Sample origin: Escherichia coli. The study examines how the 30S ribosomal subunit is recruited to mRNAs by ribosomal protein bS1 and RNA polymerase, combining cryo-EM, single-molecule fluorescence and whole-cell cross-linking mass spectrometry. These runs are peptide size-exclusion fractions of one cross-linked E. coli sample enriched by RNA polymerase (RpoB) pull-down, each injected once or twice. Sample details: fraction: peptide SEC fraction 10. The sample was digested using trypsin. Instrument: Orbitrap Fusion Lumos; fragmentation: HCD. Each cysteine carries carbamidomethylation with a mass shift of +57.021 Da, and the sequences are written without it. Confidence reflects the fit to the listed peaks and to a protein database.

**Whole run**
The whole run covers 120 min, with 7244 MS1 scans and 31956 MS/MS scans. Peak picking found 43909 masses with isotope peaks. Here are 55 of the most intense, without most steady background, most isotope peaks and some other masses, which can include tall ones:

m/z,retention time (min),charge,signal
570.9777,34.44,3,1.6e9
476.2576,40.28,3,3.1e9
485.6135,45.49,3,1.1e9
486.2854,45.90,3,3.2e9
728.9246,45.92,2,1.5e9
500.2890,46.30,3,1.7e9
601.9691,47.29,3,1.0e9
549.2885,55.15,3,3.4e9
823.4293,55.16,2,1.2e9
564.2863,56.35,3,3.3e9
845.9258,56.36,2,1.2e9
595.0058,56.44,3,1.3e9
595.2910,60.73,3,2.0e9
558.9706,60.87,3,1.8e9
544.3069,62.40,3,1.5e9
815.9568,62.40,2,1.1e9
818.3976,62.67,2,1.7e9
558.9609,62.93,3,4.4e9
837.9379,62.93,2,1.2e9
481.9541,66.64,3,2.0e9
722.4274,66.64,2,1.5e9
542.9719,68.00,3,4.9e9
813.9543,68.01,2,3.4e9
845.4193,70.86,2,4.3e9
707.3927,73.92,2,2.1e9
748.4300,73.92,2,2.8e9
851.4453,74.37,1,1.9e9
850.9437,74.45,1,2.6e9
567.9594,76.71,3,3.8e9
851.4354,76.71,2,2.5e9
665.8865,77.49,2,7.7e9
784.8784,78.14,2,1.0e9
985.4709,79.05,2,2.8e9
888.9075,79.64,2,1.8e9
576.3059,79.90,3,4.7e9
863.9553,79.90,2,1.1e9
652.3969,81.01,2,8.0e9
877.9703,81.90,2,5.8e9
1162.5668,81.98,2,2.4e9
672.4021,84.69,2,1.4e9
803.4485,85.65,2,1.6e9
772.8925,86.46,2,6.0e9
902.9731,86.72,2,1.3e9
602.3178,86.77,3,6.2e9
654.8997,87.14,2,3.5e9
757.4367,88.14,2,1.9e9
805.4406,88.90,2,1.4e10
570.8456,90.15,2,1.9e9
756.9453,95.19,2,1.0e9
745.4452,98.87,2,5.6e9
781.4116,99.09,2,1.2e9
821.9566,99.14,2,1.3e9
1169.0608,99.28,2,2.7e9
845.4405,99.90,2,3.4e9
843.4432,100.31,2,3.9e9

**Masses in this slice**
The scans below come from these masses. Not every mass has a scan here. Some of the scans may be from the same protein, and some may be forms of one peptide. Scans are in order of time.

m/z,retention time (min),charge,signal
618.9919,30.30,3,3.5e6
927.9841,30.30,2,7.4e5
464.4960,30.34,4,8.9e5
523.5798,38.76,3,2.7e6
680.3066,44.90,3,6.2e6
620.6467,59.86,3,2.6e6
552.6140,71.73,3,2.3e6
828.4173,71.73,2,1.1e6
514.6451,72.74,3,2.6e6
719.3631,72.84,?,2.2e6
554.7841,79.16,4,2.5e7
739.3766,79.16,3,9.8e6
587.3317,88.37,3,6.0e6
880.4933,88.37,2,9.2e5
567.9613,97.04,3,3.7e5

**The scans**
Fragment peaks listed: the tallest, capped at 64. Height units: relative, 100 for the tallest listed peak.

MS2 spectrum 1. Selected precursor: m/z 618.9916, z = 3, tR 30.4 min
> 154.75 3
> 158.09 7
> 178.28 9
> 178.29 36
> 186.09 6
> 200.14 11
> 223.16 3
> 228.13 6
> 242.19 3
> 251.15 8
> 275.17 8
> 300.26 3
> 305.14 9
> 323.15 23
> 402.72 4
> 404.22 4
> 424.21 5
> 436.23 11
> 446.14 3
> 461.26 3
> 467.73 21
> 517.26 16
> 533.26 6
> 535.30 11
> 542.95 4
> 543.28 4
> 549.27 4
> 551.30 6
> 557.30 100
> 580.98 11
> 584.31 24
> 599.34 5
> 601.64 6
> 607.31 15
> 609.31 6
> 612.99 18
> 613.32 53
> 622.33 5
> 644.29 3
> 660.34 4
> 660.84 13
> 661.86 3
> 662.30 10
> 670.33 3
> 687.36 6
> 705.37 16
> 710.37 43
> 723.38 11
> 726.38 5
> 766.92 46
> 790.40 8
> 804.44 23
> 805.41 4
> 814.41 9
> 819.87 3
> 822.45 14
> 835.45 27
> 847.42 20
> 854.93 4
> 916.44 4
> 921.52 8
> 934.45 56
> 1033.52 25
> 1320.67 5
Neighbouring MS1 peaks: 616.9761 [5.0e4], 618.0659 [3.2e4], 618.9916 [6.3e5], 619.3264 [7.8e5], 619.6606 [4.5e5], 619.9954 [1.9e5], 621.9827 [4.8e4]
Fragment matches:
275.17 y3
404.22 y4
533.26 y5
662.30 y6
790.40 y7
847.42 y8
424.21 y8 2+
934.45 y9
467.73 y9 2+
1033.52 y10
517.26 y10 2+
1320.67 y13
660.84 y13 2+
710.37 y14 2+
766.92 y15 2+
835.45 y16 2+
557.30 y16 3+
580.98 y17 3+
186.09 b2
323.15 b3
436.23 b4
535.30 b5
622.33 b6
723.38 b7
822.45 b8
921.52 b9
461.26 b9 2+
661.86 b13 2+
726.38 b14 2+
854.93 b17 2+
200.14 y2-H2O
644.29 y6-H2O
916.44 y9-H2O
305.14 b3-H2O
705.37 b7-H2O
804.44 b8-H2O
402.72 b8-H2O 2+
158.09 a2
612.99 prec-H2O 3+
613.32 prec-NH3 3+
223.16 int(HL-CO)
251.15 int(HL)
Proposed sequence: NAHLVSTVVSGKEEEGAK 0.99
Source protein: Protein YhgF (yhgF, P46837)

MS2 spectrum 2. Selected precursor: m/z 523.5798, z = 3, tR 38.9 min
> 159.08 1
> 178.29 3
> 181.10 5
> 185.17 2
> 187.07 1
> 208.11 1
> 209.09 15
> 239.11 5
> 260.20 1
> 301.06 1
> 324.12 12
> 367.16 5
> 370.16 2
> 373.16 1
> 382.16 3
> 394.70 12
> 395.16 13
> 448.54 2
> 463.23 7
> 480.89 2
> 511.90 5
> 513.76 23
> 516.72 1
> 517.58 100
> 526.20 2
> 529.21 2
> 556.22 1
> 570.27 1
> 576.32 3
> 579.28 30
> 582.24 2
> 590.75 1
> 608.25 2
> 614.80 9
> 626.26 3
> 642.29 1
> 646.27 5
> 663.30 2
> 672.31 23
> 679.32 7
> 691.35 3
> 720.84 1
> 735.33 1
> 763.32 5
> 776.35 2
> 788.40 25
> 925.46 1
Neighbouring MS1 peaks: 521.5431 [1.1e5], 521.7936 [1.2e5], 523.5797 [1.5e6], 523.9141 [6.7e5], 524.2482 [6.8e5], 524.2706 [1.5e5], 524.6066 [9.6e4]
Fragment matches:
260.20 y2
576.32 y5
691.35 y6
788.40 y7
394.70 y7 2+
925.46 y8
463.23 y8 2+
513.76 y9 2+
579.28 y10 2+
614.80 y11 2+
672.31 y12 2+
448.54 y12 3+
720.84 y13 2+
480.89 y13 3+
570.27 y10-H2O 2+
663.30 y12-H2O 2+
208.11 b2-H2O
209.09 b2-NH3
324.12 b3-NH3
395.16 b4-NH3
526.20 b5-NH3
626.26 b6-H2O
763.32 b7-H2O
382.16 b7-H2O 2+
516.72 b10-H2O 2+
582.24 b11-H2O 2+
646.27 b12-H2O 2+
517.58 prec-H2O 3+
159.08 int(DA-CO)
187.07 int(DA)
239.11 int(TH)
370.16 int(MTH)
529.21 int(PDGMQ)
642.29 int(PDGMQI)
Proposed sequence: QPDAMTHPDGMQIK 0.99
Source protein: cAMP-activated global transcriptional regulator CRP (crp, P0ACK0)

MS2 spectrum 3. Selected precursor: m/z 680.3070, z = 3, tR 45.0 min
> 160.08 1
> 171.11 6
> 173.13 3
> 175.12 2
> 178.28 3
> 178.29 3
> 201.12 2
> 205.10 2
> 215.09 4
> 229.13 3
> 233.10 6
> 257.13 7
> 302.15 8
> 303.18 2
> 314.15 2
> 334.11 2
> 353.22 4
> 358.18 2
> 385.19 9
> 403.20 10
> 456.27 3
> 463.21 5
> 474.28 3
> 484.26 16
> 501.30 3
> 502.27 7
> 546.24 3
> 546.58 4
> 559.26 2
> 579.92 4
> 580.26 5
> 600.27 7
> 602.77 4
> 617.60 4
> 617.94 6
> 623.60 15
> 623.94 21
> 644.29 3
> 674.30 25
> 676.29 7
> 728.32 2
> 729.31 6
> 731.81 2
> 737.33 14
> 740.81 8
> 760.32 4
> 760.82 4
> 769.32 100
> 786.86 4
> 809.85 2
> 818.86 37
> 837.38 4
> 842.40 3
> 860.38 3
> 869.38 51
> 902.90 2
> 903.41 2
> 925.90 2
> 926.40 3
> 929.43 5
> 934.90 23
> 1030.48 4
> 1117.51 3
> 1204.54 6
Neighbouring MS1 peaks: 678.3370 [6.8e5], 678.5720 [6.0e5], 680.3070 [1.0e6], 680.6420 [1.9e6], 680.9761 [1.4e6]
Fragment matches:
175.12 y1
303.18 y2
463.21 y3
600.27 y4
729.31 y5
842.40 y6
929.43 y7
1030.48 y8
1117.51 y9
559.26 y9 2+
1204.54 y10
602.77 y10 2+
676.29 y11 2+
740.81 y12 2+
769.32 y13 2+
818.86 y14 2+
869.38 y15 2+
579.92 y15 3+
934.90 y16 2+
623.60 y16 3+
171.11 b2
302.15 b3
403.20 b4
502.27 b5
644.29 y11-CH4SO 2+
731.81 y12-H2O 2+
737.33 y13-CH4SO 2+
760.32 y13-H2O 2+
786.86 y14-CH4SO 2+
809.85 y14-H2O 2+
837.38 y15-CH4SO 2+
860.38 y15-H2O 2+
902.90 y16-CH4SO 2+
925.90 y16-H2O 2+
385.19 b4-H2O
484.26 b5-H2O
474.28 a5
674.30 prec-H2O 3+
173.13 int(TV-CO)
201.12 int(TV)
205.10 int(MT-CO)
215.09 int(MT-H2O)
233.10 int(MT)
334.11 int(GEM[+15.9949])
580.26 y15 3+ M+1
623.94 y16 3+ M+1
760.82 y13-H2O 2+ M+1
903.41 y16-CH4SO 2+ M+1
926.40 y16-H2O 2+ M+1
Proposed sequence: GLMTVGEM[+15.9949]SSTSLEHCQR 0.99
Source protein: Trehalose-6-phosphate hydrolase (treC, P28904)

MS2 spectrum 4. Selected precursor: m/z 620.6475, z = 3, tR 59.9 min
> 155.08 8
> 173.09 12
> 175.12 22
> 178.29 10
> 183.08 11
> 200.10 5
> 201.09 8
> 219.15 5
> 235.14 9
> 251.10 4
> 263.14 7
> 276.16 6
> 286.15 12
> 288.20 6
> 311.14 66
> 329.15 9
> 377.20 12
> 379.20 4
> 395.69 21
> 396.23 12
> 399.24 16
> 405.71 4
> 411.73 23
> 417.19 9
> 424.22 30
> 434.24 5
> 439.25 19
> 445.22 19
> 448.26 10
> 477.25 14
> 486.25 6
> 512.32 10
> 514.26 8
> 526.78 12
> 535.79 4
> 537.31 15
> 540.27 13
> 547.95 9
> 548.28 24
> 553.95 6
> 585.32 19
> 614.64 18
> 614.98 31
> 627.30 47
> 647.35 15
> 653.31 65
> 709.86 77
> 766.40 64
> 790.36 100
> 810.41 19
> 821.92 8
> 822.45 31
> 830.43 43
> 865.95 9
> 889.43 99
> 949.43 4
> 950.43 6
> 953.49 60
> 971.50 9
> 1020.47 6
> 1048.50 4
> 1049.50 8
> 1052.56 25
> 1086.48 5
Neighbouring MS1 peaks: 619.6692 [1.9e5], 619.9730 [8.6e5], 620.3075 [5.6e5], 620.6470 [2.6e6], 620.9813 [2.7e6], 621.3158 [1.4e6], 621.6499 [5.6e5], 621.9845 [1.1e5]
Fragment matches:
175.12 y1
434.24 y4
548.28 y5
647.35 y6
810.41 y7
405.71 y7 2+
949.43 b9
1048.50 b10
219.15 a2
950.43 b9 M+1
1049.50 b10 M+1
Proposed sequence: FVNEVDSSAVYVNASTR isolated at M+2 0.80
Source protein: Gamma-glutamyl phosphate reductase (proA, Q8X7N4), if the peptide is right

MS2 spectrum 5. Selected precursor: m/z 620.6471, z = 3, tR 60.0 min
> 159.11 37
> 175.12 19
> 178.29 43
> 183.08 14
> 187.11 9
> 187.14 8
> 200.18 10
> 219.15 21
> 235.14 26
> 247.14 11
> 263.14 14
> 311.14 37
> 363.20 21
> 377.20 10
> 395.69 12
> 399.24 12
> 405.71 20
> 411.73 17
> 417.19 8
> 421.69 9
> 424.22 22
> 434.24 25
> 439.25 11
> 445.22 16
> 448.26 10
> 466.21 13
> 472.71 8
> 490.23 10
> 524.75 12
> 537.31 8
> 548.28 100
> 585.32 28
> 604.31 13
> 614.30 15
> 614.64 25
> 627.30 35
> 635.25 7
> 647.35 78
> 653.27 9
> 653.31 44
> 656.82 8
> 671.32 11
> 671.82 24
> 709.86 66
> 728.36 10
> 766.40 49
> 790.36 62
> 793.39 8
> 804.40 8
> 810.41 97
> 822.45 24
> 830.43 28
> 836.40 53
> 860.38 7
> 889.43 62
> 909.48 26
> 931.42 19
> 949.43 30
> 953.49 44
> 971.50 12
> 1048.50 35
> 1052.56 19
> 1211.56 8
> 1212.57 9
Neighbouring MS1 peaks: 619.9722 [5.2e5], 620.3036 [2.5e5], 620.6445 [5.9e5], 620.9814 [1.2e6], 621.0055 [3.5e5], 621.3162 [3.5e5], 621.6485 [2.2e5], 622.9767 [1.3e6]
Fragment matches:
175.12 y1
363.20 y3
434.24 y4
548.28 y5
647.35 y6
810.41 y7
405.71 y7 2+
909.48 y8
247.14 b2
490.23 b4
949.43 b9
1048.50 b10
1211.56 b11
793.39 y7-NH3
860.38 b8-H2O
931.42 b9-H2O
219.15 a2
614.30 prec-NH3 3+
1212.57 b11 M+1
Proposed sequence: FVNEVDSSAVYVNASTR isolated at M+2 0.90
Source protein: Gamma-glutamyl phosphate reductase (proA, Q8X7N4)

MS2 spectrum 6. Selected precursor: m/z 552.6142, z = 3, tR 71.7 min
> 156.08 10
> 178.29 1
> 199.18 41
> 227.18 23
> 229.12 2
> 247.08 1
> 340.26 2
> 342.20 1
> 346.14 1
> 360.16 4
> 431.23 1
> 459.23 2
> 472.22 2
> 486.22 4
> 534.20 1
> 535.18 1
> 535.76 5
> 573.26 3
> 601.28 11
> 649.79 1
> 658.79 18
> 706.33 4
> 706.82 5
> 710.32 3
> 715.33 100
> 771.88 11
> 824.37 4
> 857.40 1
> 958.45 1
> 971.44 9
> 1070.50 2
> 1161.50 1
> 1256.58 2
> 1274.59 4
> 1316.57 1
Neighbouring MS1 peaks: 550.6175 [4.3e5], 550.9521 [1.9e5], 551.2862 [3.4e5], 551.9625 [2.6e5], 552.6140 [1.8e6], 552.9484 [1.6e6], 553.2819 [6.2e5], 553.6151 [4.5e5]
Fragment matches:
156.08 y1
472.22 y4
573.26 y5
710.32 y6
824.37 y7
971.44 y8
486.22 y8 2+
1070.50 y9
535.76 y9 2+
601.28 y10 2+
1316.57 y11
658.79 y11 2+
715.33 y12 2+
771.88 y13 2+
227.18 b2
340.26 b3
649.79 y11-H2O 2+
706.33 y12-H2O 2+
706.82 y12-NH3 2+
199.18 a2
229.12 int(LD)
247.08 int(DM)
342.20 int(ILD)
346.14 int(DMV)
360.16 int(LDM)
459.23 int(LDMV)
Proposed sequence: IILDMVFNHTSTQH 0.99
Source protein: Trehalose-6-phosphate hydrolase (treC, P28904)

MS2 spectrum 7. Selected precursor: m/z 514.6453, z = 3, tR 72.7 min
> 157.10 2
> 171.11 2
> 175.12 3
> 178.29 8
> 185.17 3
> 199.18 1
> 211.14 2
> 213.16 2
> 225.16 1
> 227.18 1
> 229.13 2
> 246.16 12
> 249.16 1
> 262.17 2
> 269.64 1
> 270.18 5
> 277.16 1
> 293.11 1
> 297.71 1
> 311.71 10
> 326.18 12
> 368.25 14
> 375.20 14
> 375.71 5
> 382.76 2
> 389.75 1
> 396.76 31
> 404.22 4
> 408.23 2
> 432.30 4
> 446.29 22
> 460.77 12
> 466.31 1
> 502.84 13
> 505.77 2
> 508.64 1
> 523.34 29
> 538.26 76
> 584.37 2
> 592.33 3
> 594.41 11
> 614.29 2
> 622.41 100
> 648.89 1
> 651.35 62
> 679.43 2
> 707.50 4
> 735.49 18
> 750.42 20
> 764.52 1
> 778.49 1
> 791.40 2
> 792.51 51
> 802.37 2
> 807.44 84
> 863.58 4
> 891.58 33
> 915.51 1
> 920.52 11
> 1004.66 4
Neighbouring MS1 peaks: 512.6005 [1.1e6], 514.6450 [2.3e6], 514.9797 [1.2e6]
Fragment matches:
175.12 y1
246.16 y2
375.20 y3
538.26 y4
269.64 y4 2+
651.35 y5
326.18 y5 2+
750.42 y6
375.71 y6 2+
807.44 y7
404.22 y7 2+
920.52 y8
460.77 y8 2+
466.31 b4
523.34 b5
262.17 b5 2+
622.41 b6
311.71 b6 2+
735.49 b7
368.25 b7 2+
792.51 b8
396.76 b8 2+
891.58 b9
446.29 b9 2+
1004.66 b10
502.84 b10 2+
584.37 b11 2+
648.89 b12 2+
229.13 y2-NH3
594.41 a6
707.50 a7
764.52 a8
863.58 a9
508.64 prec-H2O 3+
157.10 int(GV)
171.11 int(LG)
185.17 int(VI-CO)
211.14 int(PL)
213.16 int(VI)
249.16 int(IY-CO)
270.18 int(LGV)
277.16 int(IY)
293.11 int(YE)
Proposed sequence: RVPLGVIGVIYEAR 0.99
Source protein: Gamma-glutamyl phosphate reductase (proA, Q8X7N4)

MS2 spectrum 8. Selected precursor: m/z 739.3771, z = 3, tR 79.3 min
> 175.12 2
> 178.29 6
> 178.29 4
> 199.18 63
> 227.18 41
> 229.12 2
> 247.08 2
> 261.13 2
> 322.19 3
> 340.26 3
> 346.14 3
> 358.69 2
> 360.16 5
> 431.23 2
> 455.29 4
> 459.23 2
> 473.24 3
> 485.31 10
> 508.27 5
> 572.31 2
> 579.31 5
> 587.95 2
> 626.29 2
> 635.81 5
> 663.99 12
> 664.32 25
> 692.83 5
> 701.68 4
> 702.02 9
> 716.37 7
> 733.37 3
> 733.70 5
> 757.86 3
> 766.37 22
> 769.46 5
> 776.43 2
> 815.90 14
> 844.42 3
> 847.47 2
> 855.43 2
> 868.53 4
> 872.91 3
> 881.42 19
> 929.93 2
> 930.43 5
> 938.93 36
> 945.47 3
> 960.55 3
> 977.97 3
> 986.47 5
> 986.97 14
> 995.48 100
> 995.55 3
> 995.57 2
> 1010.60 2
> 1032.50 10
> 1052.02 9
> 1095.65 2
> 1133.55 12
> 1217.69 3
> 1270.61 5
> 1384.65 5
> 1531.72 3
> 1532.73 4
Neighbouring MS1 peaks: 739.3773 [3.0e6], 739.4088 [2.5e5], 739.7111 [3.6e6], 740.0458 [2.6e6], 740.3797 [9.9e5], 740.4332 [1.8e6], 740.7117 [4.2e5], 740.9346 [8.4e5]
Relative to scan 6, the neutral mass is about 560.29 Da heavier. Recurring here: that scan's b2 and b3. Moved by the same mass: that scan's y1 to 716.37 (y5 here), y4 to 1032.50 (y8 here), y5 to 1133.55 (y9 here), y6 to 1270.61 (y10 here), y7 to 1384.65 (y11 here).
Fragment matches:
175.12 y1
322.19 y2
508.27 y3
579.31 y4
716.37 y5
358.69 y5 2+
844.42 y6
945.47 y7
473.24 y7 2+
1032.50 y8
1133.55 y9
1270.61 y10
635.81 y10 2+
1384.65 y11
692.83 y11 2+
1531.72 y12
766.37 y12 2+
815.90 y13 2+
881.42 y14 2+
938.93 y15 2+
626.29 y15 3+
995.48 y16 2+
663.99 y16 3+
1052.02 y17 2+
701.68 y17 3+
227.18 b2
340.26 b3
455.29 b4
757.86 y12-NH3 2+
872.91 y14-NH3 2+
929.93 y15-H2O 2+
930.43 y15-NH3 2+
986.47 y16-H2O 2+
986.97 y16-NH3 2+
199.18 a2
733.37 prec-H2O 3+
733.70 prec-NH3 3+
229.12 int(LD)
247.08 int(DM)
346.14 int(DMV)
360.16 int(LDM)
459.23 int(LDMV)
664.32 y16 3+ M+1
702.02 y17 3+ M+1
1532.73 y12 M+1
Proposed sequence: IILDMVFNHTSTQHAWFR 0.99
Source protein: Trehalose-6-phosphate hydrolase (treC, P28904)

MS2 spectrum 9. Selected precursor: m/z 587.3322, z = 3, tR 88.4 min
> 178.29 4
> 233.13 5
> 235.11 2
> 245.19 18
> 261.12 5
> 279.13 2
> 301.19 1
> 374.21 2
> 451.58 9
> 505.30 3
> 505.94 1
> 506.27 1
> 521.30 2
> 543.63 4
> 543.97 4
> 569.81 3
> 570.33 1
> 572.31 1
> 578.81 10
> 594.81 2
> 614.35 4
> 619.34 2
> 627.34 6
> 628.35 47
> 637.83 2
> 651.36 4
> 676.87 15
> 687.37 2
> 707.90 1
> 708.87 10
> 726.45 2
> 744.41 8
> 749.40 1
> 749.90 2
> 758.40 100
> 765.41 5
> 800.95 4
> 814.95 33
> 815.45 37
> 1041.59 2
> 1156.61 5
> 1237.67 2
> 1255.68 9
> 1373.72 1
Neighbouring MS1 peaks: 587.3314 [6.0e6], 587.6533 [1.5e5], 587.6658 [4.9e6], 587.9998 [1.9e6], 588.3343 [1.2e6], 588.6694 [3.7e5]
Fragment matches:
245.19 y2
505.30 y4
1041.59 b9
521.30 b9 2+
1156.61 b10
578.81 b10 2+
1255.68 b11
628.35 b11 2+
676.87 b12 2+
758.40 b13 2+
814.95 b14 2+
569.81 b10-H2O 2+
1237.67 b11-H2O
619.34 b11-H2O 2+
749.40 b13-H2O 2+
235.11 a2
233.13 int(PY-CO)
261.12 int(PY)
374.21 int(PYL)
749.90 b13-H2O 2+ M+1
815.45 b14 2+ M+1
Proposed sequence: DFGKRPQVLDVPYLL 0.90
Source protein: DNA-directed RNA polymerase subunit beta (rpoB, P0A8V4)

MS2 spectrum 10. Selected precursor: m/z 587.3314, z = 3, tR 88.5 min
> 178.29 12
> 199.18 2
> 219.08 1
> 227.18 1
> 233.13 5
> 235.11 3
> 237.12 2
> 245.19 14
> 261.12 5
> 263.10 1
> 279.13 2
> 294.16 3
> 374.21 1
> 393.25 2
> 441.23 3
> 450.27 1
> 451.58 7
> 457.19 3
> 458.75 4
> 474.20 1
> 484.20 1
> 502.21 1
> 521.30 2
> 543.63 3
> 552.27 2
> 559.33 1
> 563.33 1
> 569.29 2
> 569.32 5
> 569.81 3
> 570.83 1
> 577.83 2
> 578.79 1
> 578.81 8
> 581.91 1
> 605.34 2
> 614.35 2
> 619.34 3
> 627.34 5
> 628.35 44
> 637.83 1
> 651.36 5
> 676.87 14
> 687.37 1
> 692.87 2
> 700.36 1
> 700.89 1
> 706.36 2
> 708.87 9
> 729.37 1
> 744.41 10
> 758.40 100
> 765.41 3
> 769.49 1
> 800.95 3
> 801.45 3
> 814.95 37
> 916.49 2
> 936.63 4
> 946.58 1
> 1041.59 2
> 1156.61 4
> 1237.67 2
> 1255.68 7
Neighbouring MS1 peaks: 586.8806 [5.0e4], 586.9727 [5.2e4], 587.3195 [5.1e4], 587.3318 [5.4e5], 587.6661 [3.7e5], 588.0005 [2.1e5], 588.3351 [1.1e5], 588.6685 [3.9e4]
The same precursor as scan 9 and at about the same time. Shared peaks include that scan's b10, b10 2+, b11, b11 2+, b12 2+, b13 2+, b14 2+ and y2.
Fragment matches:
245.19 y2
263.10 b2
1041.59 b9
521.30 b9 2+
1156.61 b10
578.81 b10 2+
1255.68 b11
628.35 b11 2+
676.87 b12 2+
758.40 b13 2+
814.95 b14 2+
227.18 y2-H2O
569.81 b10-H2O 2+
1237.67 b11-H2O
619.34 b11-H2O 2+
235.11 a2
233.13 int(PY-CO)
261.12 int(PY)
374.21 int(PYL)
Proposed sequence: DFGKRPQVLDVPYLL 0.99
Source protein: DNA-directed RNA polymerase subunit beta (rpoB, P0A8V4)

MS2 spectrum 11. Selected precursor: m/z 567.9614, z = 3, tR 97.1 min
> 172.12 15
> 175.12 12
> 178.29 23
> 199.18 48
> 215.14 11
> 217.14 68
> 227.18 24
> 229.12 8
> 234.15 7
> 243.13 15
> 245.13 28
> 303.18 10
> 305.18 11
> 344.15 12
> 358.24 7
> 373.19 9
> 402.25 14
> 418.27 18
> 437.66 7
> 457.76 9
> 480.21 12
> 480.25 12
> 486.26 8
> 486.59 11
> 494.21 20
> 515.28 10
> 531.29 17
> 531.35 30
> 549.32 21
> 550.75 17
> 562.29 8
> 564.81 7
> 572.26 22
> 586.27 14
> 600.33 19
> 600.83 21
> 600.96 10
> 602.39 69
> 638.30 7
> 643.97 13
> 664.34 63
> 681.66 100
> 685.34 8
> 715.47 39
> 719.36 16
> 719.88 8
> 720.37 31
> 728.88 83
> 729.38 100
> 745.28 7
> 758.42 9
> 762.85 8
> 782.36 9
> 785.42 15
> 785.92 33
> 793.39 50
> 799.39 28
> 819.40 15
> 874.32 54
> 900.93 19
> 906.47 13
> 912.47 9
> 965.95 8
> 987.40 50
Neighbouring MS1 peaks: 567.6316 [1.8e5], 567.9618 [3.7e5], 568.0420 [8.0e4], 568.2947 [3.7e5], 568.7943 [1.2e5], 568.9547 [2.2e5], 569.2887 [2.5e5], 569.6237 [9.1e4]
Fragment matches:
234.15 y2
305.18 y3
418.27 y4
531.35 y5
602.39 y6
715.47 y7
358.24 y7 2+
745.28 b7
874.32 b8
437.66 b8 2+
987.40 b9
494.21 b9 2+
550.75 b10 2+
586.27 b11 2+
562.29 prec-NH3 3+
Proposed sequence: N[+0.9840]DGRDADELLAILASK 0.95
Source protein: Trehalose-6-phosphate hydrolase (treC, P28904)

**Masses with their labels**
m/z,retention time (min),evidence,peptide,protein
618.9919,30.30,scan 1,NAHLVSTVVSGKEEEGAK,yhgF
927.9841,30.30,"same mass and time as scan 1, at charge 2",NAHLVSTVVSGKEEEGAK,yhgF
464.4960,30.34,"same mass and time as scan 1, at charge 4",NAHLVSTVVSGKEEEGAK,yhgF
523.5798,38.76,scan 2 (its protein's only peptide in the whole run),QPDAMTHPDGMQIK,crp (rests on one peptide)
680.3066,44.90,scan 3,GLMTVGEM[+15.9949]SSTSLEHCQR,treC
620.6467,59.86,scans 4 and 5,FVNEVDSSAVYVNASTR isolated at M+2,proA
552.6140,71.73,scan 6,IILDMVFNHTSTQH,treC
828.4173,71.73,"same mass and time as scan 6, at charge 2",IILDMVFNHTSTQH,treC
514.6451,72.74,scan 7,RVPLGVIGVIYEAR,proA
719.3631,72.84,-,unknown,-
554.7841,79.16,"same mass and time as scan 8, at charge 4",IILDMVFNHTSTQHAWFR,treC
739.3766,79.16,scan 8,IILDMVFNHTSTQHAWFR,treC
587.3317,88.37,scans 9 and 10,DFGKRPQVLDVPYLL,rpoB
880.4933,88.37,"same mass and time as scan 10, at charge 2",DFGKRPQVLDVPYLL,rpoB
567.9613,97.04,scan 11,N[+0.9840]DGRDADELLAILASK,treC

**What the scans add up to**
- Scans 3, 6, 8 and 11: 4 peptides of Trehalose-6-phosphate hydrolase (treC, P28904). These scans cover residues 97-114, 245-262 and 393-408 of its 551 residues.
- Scans 5 and 7: 2 peptides of Gamma-glutamyl phosphate reductase (proA, Q8X7N4). These scans cover residues 109-122 and 355-371 of its 417 residues. Scan 4 may belong here too.